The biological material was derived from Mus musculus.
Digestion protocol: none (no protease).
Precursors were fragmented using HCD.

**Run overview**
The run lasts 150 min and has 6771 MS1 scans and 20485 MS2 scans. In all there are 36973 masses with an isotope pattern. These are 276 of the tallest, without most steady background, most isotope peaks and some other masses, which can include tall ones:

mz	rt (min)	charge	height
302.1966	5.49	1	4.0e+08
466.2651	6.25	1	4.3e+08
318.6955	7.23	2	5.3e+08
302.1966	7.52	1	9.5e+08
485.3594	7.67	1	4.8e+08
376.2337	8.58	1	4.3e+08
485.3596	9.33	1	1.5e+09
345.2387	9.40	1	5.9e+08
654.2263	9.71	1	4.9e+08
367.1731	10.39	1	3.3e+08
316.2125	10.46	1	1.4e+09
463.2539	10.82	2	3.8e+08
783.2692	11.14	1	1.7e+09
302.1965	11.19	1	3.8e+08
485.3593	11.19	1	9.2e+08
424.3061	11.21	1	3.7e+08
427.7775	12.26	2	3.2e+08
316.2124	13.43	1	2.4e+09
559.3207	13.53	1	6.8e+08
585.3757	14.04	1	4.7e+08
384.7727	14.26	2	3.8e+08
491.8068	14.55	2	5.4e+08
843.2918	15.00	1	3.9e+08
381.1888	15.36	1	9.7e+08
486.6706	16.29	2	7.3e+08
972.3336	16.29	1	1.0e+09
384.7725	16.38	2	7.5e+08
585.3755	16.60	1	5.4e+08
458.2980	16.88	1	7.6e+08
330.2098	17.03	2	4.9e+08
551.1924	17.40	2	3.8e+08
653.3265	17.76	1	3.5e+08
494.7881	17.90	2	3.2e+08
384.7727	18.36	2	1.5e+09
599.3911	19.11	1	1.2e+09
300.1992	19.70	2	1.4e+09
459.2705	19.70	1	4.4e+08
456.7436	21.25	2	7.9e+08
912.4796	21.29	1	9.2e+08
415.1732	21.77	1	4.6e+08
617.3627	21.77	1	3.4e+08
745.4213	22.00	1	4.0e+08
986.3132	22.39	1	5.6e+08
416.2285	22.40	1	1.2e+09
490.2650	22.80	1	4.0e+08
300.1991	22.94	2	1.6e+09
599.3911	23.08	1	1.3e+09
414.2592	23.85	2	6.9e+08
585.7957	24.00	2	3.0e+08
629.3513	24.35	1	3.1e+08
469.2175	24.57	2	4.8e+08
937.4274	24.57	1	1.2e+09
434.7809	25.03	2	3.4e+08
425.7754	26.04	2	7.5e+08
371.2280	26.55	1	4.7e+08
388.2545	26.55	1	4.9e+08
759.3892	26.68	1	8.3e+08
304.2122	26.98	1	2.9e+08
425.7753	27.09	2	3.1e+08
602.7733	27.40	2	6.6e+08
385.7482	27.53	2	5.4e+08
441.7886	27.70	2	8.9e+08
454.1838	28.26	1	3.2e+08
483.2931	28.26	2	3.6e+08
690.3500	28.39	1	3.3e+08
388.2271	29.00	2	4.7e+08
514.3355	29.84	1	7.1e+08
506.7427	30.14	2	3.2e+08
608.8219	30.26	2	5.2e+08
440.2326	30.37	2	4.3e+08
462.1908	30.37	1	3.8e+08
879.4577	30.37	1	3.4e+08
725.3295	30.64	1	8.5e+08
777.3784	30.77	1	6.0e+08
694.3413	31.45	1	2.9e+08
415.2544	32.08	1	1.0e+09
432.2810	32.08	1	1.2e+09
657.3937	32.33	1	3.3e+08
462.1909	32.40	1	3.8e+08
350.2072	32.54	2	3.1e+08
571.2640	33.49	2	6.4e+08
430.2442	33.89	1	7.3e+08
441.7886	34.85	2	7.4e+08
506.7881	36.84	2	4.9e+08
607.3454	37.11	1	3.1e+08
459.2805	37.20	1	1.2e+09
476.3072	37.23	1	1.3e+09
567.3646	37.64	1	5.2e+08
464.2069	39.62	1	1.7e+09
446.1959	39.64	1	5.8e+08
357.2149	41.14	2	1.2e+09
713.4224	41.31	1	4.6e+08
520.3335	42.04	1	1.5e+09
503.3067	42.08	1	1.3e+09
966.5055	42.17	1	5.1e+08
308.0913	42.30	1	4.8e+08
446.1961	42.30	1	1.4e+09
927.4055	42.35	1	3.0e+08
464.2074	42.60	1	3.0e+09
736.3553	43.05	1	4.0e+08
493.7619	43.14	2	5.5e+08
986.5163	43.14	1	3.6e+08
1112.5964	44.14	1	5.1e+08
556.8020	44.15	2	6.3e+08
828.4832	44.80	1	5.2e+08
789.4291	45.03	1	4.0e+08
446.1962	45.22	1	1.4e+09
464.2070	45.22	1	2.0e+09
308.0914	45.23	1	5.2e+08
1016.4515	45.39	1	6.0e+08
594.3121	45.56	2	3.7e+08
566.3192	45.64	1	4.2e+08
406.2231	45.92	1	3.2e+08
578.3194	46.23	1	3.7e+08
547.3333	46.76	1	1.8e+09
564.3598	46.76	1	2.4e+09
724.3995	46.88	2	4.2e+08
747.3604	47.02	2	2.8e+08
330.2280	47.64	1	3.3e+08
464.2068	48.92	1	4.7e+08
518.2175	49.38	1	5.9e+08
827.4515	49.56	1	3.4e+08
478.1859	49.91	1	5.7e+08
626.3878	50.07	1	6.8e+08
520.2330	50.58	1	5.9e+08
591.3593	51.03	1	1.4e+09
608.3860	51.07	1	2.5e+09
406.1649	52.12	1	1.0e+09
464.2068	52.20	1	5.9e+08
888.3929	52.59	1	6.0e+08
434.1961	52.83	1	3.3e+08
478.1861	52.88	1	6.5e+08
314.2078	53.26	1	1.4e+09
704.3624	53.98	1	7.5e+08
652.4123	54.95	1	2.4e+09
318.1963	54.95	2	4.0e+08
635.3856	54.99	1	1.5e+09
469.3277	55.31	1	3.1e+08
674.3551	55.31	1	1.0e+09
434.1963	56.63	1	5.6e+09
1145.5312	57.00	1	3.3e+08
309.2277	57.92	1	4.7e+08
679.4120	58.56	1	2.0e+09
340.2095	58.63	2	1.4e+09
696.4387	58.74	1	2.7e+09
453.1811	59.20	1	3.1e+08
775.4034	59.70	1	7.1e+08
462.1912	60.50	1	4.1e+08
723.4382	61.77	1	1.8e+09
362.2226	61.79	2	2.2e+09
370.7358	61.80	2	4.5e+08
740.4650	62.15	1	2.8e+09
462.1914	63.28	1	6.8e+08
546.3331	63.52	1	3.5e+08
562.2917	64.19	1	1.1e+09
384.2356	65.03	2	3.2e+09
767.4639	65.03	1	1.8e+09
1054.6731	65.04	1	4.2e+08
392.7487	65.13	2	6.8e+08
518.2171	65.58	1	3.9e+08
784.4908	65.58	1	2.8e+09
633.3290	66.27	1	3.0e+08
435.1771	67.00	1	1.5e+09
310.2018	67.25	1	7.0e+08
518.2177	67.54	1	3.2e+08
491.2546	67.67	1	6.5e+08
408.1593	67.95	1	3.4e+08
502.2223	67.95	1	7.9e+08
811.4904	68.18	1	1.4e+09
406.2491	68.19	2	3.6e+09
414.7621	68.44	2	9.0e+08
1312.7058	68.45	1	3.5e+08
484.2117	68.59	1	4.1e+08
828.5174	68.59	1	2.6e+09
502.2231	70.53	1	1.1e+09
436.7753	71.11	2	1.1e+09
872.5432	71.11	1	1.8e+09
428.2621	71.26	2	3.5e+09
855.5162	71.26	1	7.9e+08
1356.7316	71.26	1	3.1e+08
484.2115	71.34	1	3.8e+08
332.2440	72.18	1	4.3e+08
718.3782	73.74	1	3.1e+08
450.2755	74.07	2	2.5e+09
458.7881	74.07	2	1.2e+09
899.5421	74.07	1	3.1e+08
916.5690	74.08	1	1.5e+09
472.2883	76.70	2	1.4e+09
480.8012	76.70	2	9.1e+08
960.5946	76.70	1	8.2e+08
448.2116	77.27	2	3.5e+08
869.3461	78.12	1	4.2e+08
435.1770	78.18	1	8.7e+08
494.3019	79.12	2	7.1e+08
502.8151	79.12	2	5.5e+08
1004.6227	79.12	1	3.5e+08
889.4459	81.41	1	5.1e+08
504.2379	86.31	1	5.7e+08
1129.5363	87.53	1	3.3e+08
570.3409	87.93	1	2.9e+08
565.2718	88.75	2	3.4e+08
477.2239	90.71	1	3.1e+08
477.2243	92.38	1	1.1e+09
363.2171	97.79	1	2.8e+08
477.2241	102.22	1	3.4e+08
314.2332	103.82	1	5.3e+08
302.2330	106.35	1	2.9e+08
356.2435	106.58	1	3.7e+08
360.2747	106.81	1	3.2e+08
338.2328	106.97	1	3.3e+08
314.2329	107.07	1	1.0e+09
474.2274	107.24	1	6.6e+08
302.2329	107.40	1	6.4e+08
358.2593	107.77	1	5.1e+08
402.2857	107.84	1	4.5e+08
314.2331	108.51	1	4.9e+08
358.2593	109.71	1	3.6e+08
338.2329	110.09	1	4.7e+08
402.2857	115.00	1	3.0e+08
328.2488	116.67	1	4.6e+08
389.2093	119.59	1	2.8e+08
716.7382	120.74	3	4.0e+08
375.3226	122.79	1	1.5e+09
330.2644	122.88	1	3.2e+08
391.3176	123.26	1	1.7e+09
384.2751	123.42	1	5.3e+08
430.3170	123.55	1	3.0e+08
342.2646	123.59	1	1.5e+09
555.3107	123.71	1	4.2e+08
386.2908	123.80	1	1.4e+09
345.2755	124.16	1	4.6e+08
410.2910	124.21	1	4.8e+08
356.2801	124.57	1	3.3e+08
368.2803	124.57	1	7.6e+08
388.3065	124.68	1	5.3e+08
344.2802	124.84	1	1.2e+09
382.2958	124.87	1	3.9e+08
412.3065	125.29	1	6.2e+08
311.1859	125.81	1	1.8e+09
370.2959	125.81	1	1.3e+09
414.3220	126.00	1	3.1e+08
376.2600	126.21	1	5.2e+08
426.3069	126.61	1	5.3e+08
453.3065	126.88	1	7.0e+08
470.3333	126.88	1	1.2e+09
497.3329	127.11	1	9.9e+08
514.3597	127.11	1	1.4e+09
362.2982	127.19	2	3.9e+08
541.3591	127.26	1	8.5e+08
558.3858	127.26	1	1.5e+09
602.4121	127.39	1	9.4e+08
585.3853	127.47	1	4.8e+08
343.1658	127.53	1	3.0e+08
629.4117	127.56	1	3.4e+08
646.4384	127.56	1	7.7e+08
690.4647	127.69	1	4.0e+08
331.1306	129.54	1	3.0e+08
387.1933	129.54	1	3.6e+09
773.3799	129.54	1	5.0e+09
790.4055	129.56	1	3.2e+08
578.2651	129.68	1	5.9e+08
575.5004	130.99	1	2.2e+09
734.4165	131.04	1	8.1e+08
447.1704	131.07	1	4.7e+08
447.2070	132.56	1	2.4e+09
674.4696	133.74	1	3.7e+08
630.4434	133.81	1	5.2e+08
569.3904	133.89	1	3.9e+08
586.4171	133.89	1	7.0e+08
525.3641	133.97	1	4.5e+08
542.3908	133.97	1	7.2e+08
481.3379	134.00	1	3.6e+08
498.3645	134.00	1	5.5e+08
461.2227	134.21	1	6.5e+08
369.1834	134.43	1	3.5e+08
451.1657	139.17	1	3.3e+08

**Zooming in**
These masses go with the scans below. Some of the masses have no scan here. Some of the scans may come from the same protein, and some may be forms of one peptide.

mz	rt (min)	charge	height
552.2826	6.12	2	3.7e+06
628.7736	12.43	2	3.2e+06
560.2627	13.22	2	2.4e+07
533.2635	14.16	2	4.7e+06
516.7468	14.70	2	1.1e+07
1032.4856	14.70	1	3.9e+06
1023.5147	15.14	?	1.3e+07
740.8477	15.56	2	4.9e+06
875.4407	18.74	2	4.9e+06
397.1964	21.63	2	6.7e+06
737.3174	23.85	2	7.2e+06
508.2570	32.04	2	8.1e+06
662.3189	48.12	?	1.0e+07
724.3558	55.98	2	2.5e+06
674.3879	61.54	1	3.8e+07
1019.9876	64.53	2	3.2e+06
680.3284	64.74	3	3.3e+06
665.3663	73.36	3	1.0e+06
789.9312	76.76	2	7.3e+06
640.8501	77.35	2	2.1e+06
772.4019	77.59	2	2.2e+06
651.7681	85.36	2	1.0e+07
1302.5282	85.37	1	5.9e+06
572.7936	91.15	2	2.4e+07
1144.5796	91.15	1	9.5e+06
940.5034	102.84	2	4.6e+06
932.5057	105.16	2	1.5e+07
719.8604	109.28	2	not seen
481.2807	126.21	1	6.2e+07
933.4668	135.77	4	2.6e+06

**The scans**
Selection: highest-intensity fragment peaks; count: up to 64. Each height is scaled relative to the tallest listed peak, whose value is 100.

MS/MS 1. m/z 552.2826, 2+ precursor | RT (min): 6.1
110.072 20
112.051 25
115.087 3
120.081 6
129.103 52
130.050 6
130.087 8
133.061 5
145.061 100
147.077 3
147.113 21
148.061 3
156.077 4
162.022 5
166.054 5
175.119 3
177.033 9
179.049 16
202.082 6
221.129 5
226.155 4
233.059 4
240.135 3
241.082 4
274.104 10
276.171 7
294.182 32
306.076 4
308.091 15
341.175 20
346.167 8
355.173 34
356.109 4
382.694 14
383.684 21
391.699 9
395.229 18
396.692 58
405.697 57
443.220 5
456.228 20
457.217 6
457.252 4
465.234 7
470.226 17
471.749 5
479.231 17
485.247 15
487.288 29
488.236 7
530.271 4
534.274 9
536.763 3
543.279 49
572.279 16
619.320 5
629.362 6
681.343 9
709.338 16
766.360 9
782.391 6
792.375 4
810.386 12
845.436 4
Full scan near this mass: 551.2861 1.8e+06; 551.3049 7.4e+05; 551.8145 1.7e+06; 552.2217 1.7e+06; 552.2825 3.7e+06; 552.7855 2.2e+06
Peaks accounted for:
y2 294.182
y3 395.229
y8++ 488.236
b6 709.338
b6++ 355.173
b7 810.386
b7++ 405.697
y2-H2O 276.171
y8-H2O++ 479.231
b6-H2O++ 346.167
b7-H2O 792.375
b7-H2O++ 396.692
a6 681.343
a7 782.391
p-H2O++ 543.279
imm F 120.081
Candidate: KTFSNMTKF, very low
Protein: Zinc finger protein 526 (Znf526, Q8BI66), if the peptide is right

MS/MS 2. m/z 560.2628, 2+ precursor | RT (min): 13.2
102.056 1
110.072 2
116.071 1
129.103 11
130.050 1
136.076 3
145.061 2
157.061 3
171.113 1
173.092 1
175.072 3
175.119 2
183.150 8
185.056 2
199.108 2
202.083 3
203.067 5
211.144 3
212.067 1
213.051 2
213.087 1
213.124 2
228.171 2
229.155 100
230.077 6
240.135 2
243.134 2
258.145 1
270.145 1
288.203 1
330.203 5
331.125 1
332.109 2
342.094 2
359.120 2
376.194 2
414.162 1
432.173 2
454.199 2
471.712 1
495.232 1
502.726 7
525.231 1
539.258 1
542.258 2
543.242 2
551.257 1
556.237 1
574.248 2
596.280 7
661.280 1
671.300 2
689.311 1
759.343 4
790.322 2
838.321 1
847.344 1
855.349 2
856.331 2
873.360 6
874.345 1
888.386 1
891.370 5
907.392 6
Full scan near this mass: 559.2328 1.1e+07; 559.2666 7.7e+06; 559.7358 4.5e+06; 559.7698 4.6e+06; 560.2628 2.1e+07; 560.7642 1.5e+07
Peaks accounted for:
y2 229.155
y3 330.203
b2 203.067
b3 332.109
b5 574.248
b6 661.280
b7 790.322
b8 891.370
y2-H2O 211.144
b2-H2O 185.056
b5-H2O 556.237
b8-H2O 873.360
b8-NH3 874.345
a2 175.072
p-H2O++ 551.257
internal-TP-CO 171.113
internal-TP 199.108
internal-NS 202.083
internal-EK-H2O 240.135
internal-EK 258.145
internal-NSE 331.125
internal-NSET 432.173
imm E 102.056
Candidate: SDEKNSETPL, high
Protein: Solute carrier organic anion transporter family member 1B2 (Slco1b2, Q9JJL3)
Probable second peptide in the scan: DNEYGYSNR/2 at m/z 559.23, with y1 175.119, b2 230.077, b3 359.120, y3 376.194, y4 539.258, y5 596.280, y6 759.343, y7 888.386

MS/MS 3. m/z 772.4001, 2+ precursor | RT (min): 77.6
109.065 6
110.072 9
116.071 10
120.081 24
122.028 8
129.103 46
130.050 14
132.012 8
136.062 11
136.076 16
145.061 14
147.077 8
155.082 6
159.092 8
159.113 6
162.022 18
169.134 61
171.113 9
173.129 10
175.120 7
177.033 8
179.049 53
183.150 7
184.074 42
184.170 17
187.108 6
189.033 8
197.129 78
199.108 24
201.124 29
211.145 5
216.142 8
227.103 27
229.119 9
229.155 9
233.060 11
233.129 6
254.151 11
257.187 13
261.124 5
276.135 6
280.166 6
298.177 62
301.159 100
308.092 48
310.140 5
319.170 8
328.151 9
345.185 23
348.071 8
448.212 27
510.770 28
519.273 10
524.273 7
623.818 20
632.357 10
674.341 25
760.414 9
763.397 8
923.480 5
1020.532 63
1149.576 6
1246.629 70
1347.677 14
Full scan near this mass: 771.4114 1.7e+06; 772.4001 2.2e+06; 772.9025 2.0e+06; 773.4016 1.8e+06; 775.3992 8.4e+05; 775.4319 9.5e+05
Peaks accounted for:
y1 175.120
y5 519.273
y6 632.357
y7 760.414
y8 923.480
y9 1020.532
y9++ 510.770
y10 1149.576
y11 1246.629
y11++ 623.818
y12 1347.677
y12++ 674.341
b2 197.129
b3 298.177
b5 524.273
b3-H2O 280.166
a2 169.134
p-H2O++ 763.397
internal-AV 171.113
internal-VT-CO 173.129
internal-TP 199.108
internal-VT 201.124
internal-PE 227.103
internal-PY-CO 233.129
internal-PY 261.124
internal-TPE-H2O 310.140
internal-TPE 328.151
imm Y 136.076
Candidate: PVTPEPYQLCAVAR, high
Protein: Cytochrome P450 2D26 (Cyp2d26, Q8CIM7)

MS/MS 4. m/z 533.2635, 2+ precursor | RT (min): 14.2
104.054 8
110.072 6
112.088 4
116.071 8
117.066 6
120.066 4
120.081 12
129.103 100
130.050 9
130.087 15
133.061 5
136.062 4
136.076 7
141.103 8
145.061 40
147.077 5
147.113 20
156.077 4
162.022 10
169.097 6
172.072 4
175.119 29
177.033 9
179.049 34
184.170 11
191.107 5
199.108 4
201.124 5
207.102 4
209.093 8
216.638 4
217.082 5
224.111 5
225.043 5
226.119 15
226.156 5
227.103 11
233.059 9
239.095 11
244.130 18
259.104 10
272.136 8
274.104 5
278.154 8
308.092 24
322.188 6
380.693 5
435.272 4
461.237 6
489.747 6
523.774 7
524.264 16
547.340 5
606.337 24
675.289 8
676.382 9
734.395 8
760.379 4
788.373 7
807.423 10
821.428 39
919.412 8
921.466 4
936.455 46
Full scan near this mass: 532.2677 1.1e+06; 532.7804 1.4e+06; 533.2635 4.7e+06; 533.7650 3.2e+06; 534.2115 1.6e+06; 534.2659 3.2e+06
Peaks accounted for:
y1 147.113
y2 278.154
y4 547.340
y5 676.382
y6 807.423
y7 921.466
y7++ 461.237
y8++ 489.747
b2 145.061
b3 259.104
b6 675.289
b7 788.373
b8 919.412
y1-H2O 129.103
y1-NH3 130.087
a2 117.066
a7 760.379
imm M 104.054
imm R-NH3 112.088
Candidate: SGNMERIMK, high
Protein: Endoplasmin (Hsp90b1, P08113)

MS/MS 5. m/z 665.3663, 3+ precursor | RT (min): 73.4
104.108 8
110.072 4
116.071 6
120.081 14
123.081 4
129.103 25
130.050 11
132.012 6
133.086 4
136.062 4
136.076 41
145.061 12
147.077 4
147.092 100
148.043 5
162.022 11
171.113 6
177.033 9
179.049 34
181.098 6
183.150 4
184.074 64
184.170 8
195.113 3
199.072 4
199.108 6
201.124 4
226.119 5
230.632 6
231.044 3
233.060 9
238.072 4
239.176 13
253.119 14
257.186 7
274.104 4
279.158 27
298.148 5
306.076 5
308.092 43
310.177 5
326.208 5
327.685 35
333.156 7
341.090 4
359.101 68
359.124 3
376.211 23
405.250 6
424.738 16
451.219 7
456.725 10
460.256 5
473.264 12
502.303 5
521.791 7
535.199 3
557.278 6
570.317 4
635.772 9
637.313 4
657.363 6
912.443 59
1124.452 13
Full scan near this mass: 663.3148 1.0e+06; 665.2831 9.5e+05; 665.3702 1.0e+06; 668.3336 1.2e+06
Peaks accounted for:
y2 253.119
y4 451.219
b2 195.113
b5 460.256
imm Y 136.076
Candidate: PPAPPPPPPPPPPPPLPTYA, low
Protein: WAS/WASL-interacting protein family member 3 (Wipf3, P0C7L0), if the peptide is right

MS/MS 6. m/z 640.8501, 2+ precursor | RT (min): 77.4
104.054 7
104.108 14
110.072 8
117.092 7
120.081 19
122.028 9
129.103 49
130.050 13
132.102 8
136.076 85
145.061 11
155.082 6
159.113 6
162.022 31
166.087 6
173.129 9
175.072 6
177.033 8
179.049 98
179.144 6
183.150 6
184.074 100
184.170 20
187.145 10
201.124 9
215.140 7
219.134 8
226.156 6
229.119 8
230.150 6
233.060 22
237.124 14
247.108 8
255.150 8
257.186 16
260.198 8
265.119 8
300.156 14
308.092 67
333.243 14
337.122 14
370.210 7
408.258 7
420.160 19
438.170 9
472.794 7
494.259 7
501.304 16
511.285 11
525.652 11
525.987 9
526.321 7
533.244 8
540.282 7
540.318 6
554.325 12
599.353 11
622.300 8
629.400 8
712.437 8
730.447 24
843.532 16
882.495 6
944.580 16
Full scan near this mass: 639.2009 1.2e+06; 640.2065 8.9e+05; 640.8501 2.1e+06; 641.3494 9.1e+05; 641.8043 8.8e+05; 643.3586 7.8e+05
Peaks accounted for:
y1 132.102
y2 260.198
y5 501.304
y6 629.400
y7 730.447
y8 843.532
y9 944.580
y9++ 472.794
y10++ 554.325
b2 337.122
b3 438.170
y7-H2O 712.437
b3-H2O 420.160
b4-H2O 533.244
internal-KGPS 370.210
imm M 104.054
imm Y 136.076
Candidate: [Acetyl]-MYTITKGPSKL, high
Protein: MAPK regulated corepressor interacting protein 2 (Mcrip2, Q9CQB2)

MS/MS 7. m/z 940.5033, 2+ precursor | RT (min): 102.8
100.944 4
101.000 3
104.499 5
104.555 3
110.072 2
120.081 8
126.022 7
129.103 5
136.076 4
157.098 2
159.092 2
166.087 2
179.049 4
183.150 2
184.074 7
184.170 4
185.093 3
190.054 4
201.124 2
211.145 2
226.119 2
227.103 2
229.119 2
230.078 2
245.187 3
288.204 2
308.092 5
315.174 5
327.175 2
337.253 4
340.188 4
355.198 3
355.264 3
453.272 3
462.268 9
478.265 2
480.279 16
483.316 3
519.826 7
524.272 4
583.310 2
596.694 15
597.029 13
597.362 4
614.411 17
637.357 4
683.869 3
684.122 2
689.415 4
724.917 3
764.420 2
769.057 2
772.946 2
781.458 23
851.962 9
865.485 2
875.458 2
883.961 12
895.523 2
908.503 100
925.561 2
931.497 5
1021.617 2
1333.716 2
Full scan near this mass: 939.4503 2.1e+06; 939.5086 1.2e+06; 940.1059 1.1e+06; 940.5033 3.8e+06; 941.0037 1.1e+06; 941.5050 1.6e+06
Peaks accounted for:
y2 288.204
y5 614.411
y8 925.561
y9++ 519.826
y12++ 689.415
y14++ 781.458
b1 190.054
y9-NH3 1021.617
y14-NH3++ 772.946
p-CH4SO++ 908.503
p-H2O++ 931.497
Candidate: [Acetyl]-M[Oxidation]EPSPLELPVDAVRRI, fairly high
Protein: Kynureninase (Kynu, Q9CXF0)

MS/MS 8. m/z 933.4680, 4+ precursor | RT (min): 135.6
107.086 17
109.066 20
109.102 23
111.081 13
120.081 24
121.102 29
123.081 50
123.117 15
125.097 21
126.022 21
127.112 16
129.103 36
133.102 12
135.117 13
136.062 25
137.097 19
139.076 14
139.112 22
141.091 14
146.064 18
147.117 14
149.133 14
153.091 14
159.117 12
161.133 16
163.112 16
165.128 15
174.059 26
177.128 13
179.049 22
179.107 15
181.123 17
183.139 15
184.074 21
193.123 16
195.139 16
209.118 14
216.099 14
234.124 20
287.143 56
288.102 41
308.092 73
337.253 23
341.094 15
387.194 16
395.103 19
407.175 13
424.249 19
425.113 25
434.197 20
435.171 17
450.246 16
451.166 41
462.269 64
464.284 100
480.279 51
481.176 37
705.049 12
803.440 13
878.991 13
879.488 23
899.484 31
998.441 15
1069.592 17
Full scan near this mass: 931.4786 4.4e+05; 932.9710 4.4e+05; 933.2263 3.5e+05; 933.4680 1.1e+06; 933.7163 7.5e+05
Peaks accounted for: none made
Candidate: unassigned

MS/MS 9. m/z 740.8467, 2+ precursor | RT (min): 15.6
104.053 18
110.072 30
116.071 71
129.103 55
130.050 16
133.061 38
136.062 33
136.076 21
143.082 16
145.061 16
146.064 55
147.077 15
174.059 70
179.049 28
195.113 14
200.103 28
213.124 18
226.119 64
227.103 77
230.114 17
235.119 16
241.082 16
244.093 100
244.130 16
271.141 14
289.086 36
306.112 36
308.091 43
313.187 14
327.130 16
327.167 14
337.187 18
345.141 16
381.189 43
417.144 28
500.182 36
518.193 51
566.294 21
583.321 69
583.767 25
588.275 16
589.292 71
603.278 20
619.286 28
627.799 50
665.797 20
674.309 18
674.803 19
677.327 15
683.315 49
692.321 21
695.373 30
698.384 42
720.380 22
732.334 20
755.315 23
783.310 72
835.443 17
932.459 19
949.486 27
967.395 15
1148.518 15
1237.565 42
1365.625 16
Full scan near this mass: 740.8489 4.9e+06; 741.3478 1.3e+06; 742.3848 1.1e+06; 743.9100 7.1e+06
Peaks accounted for:
y1 116.071
y2 244.130
y7 698.384
y8 835.443
b1 174.059
b2 289.086
b3 417.144
b4 518.193
b6 783.310
b8 967.395
b10++ 583.767
b11 1237.565
b11++ 619.286
b12 1365.625
b12++ 683.315
y2-H2O 226.119
y2-NH3 227.103
y6-H2O 583.321
b4-H2O 500.182
b10-H2O 1148.518
b12-H2O++ 674.309
b12-NH3++ 674.803
a1 146.064
a6 755.315
p-NH3++ 732.334
internal-AA 143.082
internal-AQ 200.103
internal-QT 230.114
internal-HP 235.119
internal-DQ 244.093
internal-AAQ 271.141
internal-PSK 313.187
internal-DQT-H2O 327.130
internal-DQT 345.141
imm M 104.053
imm H 110.072
Candidate: [Acetyl]-MDQTQHPSKAAQP, high
Protein: Solute carrier organic anion transporter family member 1B2 (Slco1b2, Q9JJL3)

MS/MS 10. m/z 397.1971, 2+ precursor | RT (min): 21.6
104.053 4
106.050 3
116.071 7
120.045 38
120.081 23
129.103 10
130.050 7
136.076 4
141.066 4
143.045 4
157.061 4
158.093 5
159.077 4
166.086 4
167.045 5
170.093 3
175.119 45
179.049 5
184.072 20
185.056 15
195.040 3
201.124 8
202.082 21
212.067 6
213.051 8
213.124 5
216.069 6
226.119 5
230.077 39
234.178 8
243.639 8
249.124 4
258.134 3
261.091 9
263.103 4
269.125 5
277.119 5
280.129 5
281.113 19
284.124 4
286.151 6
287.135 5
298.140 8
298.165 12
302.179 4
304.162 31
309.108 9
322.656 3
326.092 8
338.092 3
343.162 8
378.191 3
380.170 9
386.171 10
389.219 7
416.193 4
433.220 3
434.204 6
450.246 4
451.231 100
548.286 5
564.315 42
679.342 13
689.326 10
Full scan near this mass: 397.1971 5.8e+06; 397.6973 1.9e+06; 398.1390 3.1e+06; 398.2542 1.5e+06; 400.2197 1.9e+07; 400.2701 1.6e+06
Peaks accounted for: none made
Candidate: unknown

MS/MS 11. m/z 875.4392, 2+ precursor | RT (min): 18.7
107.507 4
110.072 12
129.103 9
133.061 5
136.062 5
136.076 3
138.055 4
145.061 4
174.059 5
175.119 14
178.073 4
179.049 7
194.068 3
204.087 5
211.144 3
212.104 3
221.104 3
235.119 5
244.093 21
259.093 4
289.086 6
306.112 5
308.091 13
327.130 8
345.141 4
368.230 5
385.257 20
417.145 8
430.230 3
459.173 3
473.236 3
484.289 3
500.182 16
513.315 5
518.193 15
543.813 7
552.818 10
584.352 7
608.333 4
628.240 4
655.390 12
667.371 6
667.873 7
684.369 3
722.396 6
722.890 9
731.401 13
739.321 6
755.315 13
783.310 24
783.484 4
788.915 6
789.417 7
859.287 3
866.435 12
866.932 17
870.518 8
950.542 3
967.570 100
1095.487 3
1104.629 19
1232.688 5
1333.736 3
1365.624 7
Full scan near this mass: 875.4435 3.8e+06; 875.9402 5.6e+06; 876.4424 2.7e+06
Compared with scan 9, the neutral mass is about 269.18 Da heavier. Recurring here: that scan's b1, b2, b3, b4, b6 and b12. Shifted by that mass: that scan's y1 to 385.257 (y3 here), y2 to 513.315 (y4 here), y7 to 967.570 (y9 here), y8 to 1104.629 (y10 here).
Peaks accounted for:
y1 175.119
y3 385.257
y4 513.315
y5 584.352
y6 655.390
y7 783.484
y8 870.518
y9 967.570
y9++ 484.289
y10 1104.629
y10++ 552.818
y11 1232.688
y12 1333.736
y12++ 667.371
y13++ 731.401
y14++ 788.915
b1 174.059
b2 289.086
b3 417.145
b4 518.193
b6 783.310
b9 1095.487
b12 1365.624
y3-NH3 368.230
y9-NH3 950.542
y10-H2O++ 543.813
y11-NH3++ 608.333
y13-H2O++ 722.396
y13-NH3++ 722.890
b4-H2O 500.182
b5-H2O 628.240
a6 755.315
p-H2O++ 866.435
p-NH3++ 866.932
internal-PL 211.144
internal-HP 235.119
internal-DQ 244.093
internal-DQT-H2O 327.130
internal-DQT 345.141
imm H 110.072
y12++ isotope 667.873
y14++ isotope 789.417
Candidate: [Acetyl]-MDQTQHPSKAAQPLR, high
Protein: Solute carrier organic anion transporter family member 1B2 (Slco1b2, Q9JJL3)

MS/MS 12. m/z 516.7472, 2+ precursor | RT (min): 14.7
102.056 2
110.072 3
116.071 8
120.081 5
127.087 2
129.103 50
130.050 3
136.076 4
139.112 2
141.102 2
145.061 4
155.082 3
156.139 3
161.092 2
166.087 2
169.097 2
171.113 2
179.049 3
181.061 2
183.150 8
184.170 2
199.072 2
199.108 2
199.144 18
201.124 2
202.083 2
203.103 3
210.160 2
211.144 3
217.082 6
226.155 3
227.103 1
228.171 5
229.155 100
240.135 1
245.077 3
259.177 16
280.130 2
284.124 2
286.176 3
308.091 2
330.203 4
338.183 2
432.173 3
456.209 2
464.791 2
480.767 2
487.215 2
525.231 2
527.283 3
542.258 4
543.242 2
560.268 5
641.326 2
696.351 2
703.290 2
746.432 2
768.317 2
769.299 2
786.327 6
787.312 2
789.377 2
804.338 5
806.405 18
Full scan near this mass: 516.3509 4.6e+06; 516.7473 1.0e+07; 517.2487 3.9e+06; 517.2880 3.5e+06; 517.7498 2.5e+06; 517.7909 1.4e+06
Against scan 2, this peptide measures about 87.03 Da lighter. Recurring here: that scan's y2 and y3. Moved by the same mass: scan 2's b3 to 245.077 (b2 here), b5 to 487.215 (b4 here), b7 to 703.290 (b6 here), b8 to 804.338 (b7 here).
Peaks accounted for:
y2 229.155
y3 330.203
b2 245.077
b4 487.215
b6 703.290
b7 804.338
y2-H2O 211.144
b7-H2O 786.327
b7-NH3 787.312
a2 217.082
internal-NSET 432.173
imm E 102.056
Candidate: DEKNSETPL, high
Protein: Solute carrier organic anion transporter family member 1B2 (Slco1b2, Q9JJL3)

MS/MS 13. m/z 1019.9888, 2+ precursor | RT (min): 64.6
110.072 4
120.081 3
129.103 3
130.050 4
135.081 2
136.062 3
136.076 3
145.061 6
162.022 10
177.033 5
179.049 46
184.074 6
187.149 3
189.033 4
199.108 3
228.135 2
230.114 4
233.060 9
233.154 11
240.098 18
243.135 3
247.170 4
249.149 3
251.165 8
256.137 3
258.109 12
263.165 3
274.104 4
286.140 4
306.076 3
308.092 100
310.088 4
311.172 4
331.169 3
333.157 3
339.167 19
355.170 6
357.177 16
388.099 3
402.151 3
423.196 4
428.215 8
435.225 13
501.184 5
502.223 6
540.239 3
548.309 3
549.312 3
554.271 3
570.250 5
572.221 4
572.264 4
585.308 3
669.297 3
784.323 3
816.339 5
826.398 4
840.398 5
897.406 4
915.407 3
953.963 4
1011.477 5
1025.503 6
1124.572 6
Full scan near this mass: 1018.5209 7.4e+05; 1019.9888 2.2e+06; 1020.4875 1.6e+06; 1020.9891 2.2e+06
Peaks accounted for:
y5 554.271
y6 669.297
y7 784.323
y8 897.406
y9 1025.503
y10 1124.572
b3 258.109
b4 357.177
b5 428.215
b9 816.339
b10 915.407
b17++ 840.398
b19++ 953.963
b3-H2O 240.098
b4-H2O 339.167
a3 230.114
p-NH3++ 1011.477
internal-ADS 274.104
internal-VAD 286.140
imm H 110.072
Candidate: [Acetyl]-AGSVADSDAVVKLDDGHLNN, high
Protein: Galectin-related protein (Lgalsl, Q8VED9)

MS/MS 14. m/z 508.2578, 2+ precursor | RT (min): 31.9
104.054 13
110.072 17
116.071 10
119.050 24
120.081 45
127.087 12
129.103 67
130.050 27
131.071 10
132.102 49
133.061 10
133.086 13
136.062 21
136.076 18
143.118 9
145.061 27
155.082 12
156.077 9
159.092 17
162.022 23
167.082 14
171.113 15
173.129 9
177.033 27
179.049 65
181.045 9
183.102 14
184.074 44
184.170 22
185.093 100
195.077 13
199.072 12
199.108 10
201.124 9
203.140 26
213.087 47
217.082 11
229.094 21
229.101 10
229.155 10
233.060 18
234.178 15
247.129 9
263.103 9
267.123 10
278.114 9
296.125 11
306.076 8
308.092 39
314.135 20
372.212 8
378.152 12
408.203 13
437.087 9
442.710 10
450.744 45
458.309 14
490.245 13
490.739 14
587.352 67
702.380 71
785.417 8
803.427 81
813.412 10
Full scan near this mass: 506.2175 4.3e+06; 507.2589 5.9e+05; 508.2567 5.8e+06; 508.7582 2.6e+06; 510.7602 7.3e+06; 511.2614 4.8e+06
Peaks accounted for:
y1 132.102
y2 203.140
y4 458.309
y5 587.352
y6 702.380
y7 803.427
y8++ 450.744
b2 213.087
b3 314.135
b8++ 442.710
y7-H2O 785.417
b2-H2O 195.077
b3-H2O 296.125
a2 185.093
Candidate: DPTDERVAL, high
Protein: Kynureninase (Kynu, Q9CXF0)

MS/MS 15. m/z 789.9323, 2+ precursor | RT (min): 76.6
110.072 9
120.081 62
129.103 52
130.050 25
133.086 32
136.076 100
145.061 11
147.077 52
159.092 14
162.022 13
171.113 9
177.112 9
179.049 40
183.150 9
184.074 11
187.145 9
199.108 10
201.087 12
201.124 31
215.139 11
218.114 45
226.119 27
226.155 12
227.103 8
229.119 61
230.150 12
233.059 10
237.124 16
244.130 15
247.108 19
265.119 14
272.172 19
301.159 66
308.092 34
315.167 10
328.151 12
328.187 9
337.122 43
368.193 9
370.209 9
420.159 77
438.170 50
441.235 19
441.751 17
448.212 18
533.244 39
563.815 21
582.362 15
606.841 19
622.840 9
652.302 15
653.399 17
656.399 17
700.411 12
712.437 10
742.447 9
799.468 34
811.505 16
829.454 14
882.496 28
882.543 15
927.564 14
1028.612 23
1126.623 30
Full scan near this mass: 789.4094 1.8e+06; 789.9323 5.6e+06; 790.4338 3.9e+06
Compared with scan 6, this peptide measures about 298.16 Da heavier. Shared peaks include that scan's b2 and b3. Moved by the same mass: that scan's y5 to 799.468 (y8 here), y6 to 927.564 (y9 here), y7 to 1028.612 (y10 here).
Peaks accounted for:
y1 147.077
y2 218.114
y7 742.447
y8 799.468
y9 927.564
y10 1028.612
b2 337.122
b3 438.170
b5 652.302
y1-NH3 130.050
y2-NH3 201.087
b3-H2O 420.159
b4-H2O 533.244
b11-H2O++ 622.840
internal-KGPS 370.209
imm Y 136.076
Candidate: [Acetyl]-MYTITKGPSKLVAQ, high
Protein: MAPK regulated corepressor interacting protein 2 (Mcrip2, Q9CQB2)

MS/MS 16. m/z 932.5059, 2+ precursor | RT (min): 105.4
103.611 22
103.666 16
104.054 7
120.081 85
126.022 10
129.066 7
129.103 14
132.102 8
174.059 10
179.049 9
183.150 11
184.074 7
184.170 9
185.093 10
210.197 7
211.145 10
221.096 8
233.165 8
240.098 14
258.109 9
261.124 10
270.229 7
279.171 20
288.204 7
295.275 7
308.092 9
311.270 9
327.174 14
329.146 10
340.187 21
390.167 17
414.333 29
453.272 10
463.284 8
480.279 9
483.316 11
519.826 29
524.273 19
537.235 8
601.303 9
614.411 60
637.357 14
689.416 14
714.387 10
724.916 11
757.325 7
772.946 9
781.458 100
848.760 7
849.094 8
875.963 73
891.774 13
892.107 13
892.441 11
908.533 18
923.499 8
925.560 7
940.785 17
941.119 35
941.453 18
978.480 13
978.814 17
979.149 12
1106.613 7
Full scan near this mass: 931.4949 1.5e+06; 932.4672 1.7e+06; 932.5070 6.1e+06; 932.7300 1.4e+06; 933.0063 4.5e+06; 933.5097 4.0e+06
Compared with scan 7, this peptide measures about 15.99 Da lighter. Recurring here: scan 7's y2, y5, y8, y9++, y12++ and y14++. Shifted by that mass: that scan's b1 to 174.059.
Peaks accounted for:
y1 132.102
y2 288.204
y5 614.411
y8 925.560
y8++ 463.284
y9++ 519.826
y12++ 689.416
y14++ 781.458
b1 174.059
y8-NH3 908.533
y14-NH3++ 772.946
p-H2O++ 923.499
internal-PLE 340.187
internal-PLEL 453.272
internal-AVRR 483.316
internal-PSPLE 524.273
internal-PSPLEL 637.357
imm M 104.054
Candidate: [Acetyl]-MEPSPLELPVDAVRRI, high
Protein: Kynureninase (Kynu, Q9CXF0)

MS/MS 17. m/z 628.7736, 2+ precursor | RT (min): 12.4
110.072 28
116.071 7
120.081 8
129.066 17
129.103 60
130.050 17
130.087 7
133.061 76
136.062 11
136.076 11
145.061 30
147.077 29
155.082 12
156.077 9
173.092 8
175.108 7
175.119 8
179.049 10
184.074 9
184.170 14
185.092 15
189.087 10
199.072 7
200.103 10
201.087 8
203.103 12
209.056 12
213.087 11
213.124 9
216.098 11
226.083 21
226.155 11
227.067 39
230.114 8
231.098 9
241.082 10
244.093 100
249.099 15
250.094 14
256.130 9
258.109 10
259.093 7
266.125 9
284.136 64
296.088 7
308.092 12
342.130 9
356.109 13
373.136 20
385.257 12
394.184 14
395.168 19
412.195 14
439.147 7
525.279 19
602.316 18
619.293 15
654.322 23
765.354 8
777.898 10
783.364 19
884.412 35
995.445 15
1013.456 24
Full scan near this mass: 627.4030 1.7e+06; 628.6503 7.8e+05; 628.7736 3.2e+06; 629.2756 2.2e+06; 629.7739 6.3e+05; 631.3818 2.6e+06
Peaks accounted for:
y1 147.077
y2 284.136
y3 412.195
y4 525.279
y5 654.322
y6 783.364
y7 884.412
y8 1013.456
b2 244.093
b3 373.136
y1-H2O 129.066
y1-NH3 130.050
y2-H2O 266.125
y3-H2O 394.184
y3-NH3 395.168
y6-H2O 765.354
y8-H2O 995.445
b2-H2O 226.083
b2-NH3 227.067
b3-NH3 356.109
a2 216.098
internal-ET-CO 203.103
internal-ET-H2O 213.087
internal-QE-CO 230.114
internal-ET 231.098
internal-EE-H2O 241.082
internal-QE 258.109
internal-EE 259.093
imm H 110.072
Candidate: DQETEEIQHQ, high
Protein: Apolipoprotein A-V (Apoa5, Q8C7G5)

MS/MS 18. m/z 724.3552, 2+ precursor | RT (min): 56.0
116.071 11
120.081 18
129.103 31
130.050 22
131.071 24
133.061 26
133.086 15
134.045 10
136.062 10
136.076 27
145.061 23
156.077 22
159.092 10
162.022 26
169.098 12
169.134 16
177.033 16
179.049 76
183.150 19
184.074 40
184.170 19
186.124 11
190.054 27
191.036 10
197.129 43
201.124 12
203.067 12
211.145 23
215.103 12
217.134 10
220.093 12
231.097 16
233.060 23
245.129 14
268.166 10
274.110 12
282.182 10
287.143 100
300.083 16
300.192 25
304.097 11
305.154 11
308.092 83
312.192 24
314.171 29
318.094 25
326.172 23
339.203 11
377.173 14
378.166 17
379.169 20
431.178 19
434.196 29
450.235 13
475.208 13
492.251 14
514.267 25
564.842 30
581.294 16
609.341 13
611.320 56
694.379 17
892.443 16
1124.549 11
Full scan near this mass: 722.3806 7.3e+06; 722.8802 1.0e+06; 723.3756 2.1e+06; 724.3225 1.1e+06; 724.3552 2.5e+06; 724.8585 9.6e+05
Peaks accounted for:
y1 133.061
y2 220.093
b2 169.098
b3 268.166
b4 339.203
y2-NH3 203.067
imm F 120.081
Candidate: APVAAEPFLSGTSSN, fairly high
Protein: 2-oxoglutarate dehydrogenase complex component E1 (Ogdh, Q60597)

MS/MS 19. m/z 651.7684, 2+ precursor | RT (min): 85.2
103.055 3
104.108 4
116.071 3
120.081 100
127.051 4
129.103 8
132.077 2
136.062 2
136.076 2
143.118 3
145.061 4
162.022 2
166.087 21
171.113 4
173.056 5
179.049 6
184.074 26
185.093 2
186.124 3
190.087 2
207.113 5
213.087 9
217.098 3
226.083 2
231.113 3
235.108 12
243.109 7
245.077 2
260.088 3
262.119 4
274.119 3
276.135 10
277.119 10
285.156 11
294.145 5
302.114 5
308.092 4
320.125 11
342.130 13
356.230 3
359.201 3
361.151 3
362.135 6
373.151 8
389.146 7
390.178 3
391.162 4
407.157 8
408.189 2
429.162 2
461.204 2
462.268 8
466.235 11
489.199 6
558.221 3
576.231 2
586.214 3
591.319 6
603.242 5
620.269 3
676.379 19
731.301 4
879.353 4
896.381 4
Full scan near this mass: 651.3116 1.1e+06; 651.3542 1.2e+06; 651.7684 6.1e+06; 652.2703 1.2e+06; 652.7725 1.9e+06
Peaks accounted for:
y1 166.087
y2 294.145
y3 408.189
y7 896.381
b2 173.056
b3 320.125
b4 407.157
y2-H2O 276.135
y2-NH3 277.119
y3-H2O 390.178
y3-NH3 391.162
y7-NH3 879.353
b3-H2O 302.114
b4-H2O 389.146
a2 145.061
internal-SP 185.093
internal-FS-CO 207.113
internal-PD 213.087
internal-FS-H2O 217.098
internal-FS 235.108
internal-NQ 243.109
internal-DE 245.077
internal-FN 262.119
internal-PDE 342.130
internal-SPDE 429.162
internal-PDEF 489.199
internal-PDEFN 603.242
internal-PDEFNQ 731.301
imm F 120.081
Candidate: GDFSPDEFNQF, high
Protein: Ubiquitin carboxyl-terminal hydrolase 10 (Usp10, P52479)

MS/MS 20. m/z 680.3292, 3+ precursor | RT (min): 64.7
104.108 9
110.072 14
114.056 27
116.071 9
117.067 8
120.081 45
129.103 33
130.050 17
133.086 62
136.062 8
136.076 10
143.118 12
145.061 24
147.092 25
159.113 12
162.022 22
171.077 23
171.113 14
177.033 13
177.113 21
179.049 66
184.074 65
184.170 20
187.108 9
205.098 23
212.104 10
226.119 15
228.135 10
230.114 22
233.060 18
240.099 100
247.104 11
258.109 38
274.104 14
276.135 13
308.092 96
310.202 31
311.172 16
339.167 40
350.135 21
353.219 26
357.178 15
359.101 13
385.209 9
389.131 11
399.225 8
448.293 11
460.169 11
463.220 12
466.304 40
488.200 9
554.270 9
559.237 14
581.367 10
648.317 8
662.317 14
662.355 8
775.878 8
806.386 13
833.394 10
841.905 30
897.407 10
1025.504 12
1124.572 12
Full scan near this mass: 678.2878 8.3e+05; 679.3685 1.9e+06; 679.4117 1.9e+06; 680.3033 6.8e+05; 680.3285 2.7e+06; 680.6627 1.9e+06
Same neutral mass as scan 13, at another charge and at about the same time. Shared peaks include scan 13's b3, b4, y5, y8, y9 and y10.
Peaks accounted for:
y2 247.104
y5 554.270
y8 897.407
y9 1025.504
y10 1124.572
y15++ 806.386
y16++ 841.905
b1 114.056
b2 171.077
b3 258.109
b4 357.178
y16-NH3++ 833.394
b3-H2O 240.099
b4-H2O 339.167
a3 230.114
internal-ADS 274.104
internal-DAVV 385.209
internal-ADSD 389.131
imm H 110.072
Candidate: [Acetyl]-AGSVADSDAVVKLDDGHLNN, high
Protein: Galectin-related protein (Lgalsl, Q8VED9)

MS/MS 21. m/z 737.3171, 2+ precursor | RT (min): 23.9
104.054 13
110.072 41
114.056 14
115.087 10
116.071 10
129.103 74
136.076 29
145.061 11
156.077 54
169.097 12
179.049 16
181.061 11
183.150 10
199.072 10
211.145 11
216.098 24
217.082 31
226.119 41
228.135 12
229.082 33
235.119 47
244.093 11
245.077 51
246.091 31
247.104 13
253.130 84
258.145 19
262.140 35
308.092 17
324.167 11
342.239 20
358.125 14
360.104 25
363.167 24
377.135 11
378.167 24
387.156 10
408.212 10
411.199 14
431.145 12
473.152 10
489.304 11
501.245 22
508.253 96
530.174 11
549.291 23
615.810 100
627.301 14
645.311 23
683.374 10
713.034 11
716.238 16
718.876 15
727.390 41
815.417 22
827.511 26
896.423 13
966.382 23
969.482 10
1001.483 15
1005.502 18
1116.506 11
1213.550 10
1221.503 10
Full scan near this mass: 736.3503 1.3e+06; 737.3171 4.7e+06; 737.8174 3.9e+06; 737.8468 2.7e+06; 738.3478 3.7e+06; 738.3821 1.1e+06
Peaks accounted for:
y1 156.077
y2 253.130
y3 324.167
y4 411.199
y5 508.253
y6 645.311
y8 815.417
y8++ 408.212
y10 1001.483
y10++ 501.245
y11 1116.506
b1 114.056
b2 229.082
b3 358.125
b4 473.152
b5 530.174
b7 716.238
b9 966.382
b12 1221.503
y2-H2O 235.119
y6-H2O 627.301
internal-GEG 244.093
internal-DED 360.104
imm H 110.072
Candidate: [Acetyl]-ADEDGEGIHPSAPH, high
Protein: Sorting nexin-27 (Snx27, Q3UHD6)

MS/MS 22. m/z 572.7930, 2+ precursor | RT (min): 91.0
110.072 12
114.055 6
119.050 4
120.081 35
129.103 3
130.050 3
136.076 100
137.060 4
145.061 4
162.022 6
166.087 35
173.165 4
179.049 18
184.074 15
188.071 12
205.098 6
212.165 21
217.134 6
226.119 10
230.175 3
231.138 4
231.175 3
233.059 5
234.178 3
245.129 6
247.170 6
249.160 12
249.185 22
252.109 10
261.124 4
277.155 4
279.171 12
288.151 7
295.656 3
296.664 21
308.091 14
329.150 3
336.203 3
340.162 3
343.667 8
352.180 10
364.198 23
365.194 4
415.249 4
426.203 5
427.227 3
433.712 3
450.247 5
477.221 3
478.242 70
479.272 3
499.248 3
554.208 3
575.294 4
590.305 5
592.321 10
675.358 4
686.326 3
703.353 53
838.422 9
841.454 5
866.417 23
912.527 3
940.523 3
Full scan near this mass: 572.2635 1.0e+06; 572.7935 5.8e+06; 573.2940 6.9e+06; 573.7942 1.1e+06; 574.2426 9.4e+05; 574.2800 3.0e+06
Peaks accounted for:
y1 166.087
y2 279.171
b1 114.055
b3 364.198
b4 478.242
b5 575.294
b5++ 288.151
b6 703.353
b6++ 352.180
b7 866.417
b7++ 433.712
b6-NH3 686.326
b6-NH3++ 343.667
a3 336.203
a4 450.247
a6 675.358
a7 838.422
internal-PQ 226.119
internal-YI-CO 249.160
internal-HN 252.109
internal-YI 277.155
internal-NPQ 340.162
internal-LHN 365.194
internal-HNPQ 477.221
imm H 110.072
imm F 120.081
imm Y 136.076
Candidate: [Acetyl]-ALHNPQYIF, high
Protein: Ubiquitin carboxyl-terminal hydrolase 10 (Usp10, P52479)

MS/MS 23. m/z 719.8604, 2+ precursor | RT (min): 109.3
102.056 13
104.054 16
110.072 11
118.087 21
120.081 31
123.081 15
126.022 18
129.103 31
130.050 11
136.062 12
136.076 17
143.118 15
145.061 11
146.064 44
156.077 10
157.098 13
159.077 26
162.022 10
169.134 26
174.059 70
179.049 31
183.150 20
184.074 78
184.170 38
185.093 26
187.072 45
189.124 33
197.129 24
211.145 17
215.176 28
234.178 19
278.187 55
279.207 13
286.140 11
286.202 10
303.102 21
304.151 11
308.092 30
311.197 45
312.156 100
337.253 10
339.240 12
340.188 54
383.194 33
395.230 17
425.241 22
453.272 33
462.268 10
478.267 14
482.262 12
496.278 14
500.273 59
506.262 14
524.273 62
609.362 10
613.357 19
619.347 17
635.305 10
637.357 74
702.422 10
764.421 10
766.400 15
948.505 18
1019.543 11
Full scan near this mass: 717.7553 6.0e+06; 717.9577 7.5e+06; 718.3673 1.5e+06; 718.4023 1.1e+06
Against scan 16, the neutral mass is about 425.29 Da lighter. Recurring here: that scan's b1. Moved by the same mass: that scan's y5 to 189.124 (y2 here), y8 to 500.273 (y5 here).
Peaks accounted for:
y1 118.087
y2 189.124
y3 304.151
y5 500.273
y6 613.357
b1 174.059
b2 303.102
y3-H2O 286.140
y5-H2O 482.262
a1 146.064
imm E 102.056
imm M 104.054
Candidate: [Acetyl]-MEPSPLELPVDAV, high
Protein: Kynureninase (Kynu, Q9CXF0)

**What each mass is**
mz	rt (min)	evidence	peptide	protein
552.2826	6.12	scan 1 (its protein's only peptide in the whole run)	KTFSNMTKF (only a guess)	Znf526, if the peptide is right (rests on one peptide)
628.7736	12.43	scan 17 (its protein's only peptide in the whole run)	DQETEEIQHQ	Apoa5 (rests on one peptide)
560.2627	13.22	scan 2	SDEKNSETPL	Slco1b2
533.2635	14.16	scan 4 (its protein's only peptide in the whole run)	SGNMERIMK	Hsp90b1 (rests on one peptide)
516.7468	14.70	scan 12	DEKNSETPL	Slco1b2
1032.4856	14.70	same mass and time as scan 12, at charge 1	DEKNSETPL	Slco1b2
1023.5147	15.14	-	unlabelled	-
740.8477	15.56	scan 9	[Acetyl]-MDQTQHPSKAAQP	Slco1b2
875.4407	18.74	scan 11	[Acetyl]-MDQTQHPSKAAQPLR	Slco1b2
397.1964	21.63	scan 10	unlabelled	-
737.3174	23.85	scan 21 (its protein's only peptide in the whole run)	[Acetyl]-ADEDGEGIHPSAPH	Snx27 (rests on one peptide)
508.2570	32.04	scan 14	DPTDERVAL	Kynu
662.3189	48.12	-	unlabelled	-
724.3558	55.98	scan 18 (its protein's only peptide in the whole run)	APVAAEPFLSGTSSN	Ogdh (rests on one peptide)
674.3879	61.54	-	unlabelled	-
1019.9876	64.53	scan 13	[Acetyl]-AGSVADSDAVVKLDDGHLNN	Lgalsl
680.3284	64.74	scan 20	[Acetyl]-AGSVADSDAVVKLDDGHLNN	Lgalsl
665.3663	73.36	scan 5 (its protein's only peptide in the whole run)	PPAPPPPPPPPPPPPLPTYA (uncertain)	Wipf3, if the peptide is right (rests on one peptide)
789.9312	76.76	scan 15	[Acetyl]-MYTITKGPSKLVAQ	Mcrip2
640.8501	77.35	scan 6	[Acetyl]-MYTITKGPSKL	Mcrip2
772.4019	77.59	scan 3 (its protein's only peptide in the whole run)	PVTPEPYQLCAVAR	Cyp2d26 (rests on one peptide)
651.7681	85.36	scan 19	GDFSPDEFNQF	Usp10
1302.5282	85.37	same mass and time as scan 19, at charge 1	GDFSPDEFNQF	Usp10
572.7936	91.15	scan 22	[Acetyl]-ALHNPQYIF	Usp10
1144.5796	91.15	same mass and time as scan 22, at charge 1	[Acetyl]-ALHNPQYIF	Usp10
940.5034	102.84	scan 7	[Acetyl]-M[Oxidation]EPSPLELPVDAVRRI	Kynu
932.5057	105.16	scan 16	[Acetyl]-MEPSPLELPVDAVRRI	Kynu
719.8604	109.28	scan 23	[Acetyl]-MEPSPLELPVDAV	Kynu
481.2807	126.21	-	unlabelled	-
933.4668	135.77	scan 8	unlabelled	-

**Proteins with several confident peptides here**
- Scans 2, 9, 11 and 12: 4 peptides of Solute carrier organic anion transporter family member 1B2 (Slco1b2, Q9JJL3). These scans cover residues 1-15 and 680-689 of its 689 residues.
- Scans 6 and 15: 2 peptides of MAPK regulated corepressor interacting protein 2 (Mcrip2, Q9CQB2). These scans cover residues 1-14 of its 160 residues.
- Scans 7, 14, 16 and 23: 3 peptides of Kynureninase (Kynu, Q9CXF0). These scans cover residues 1-16 and 23-31 of its 464 residues.
- Scans 19 and 22: 2 peptides of Ubiquitin carboxyl-terminal hydrolase 10 (Usp10, P52479). These scans cover residues 2-21 of its 792 residues.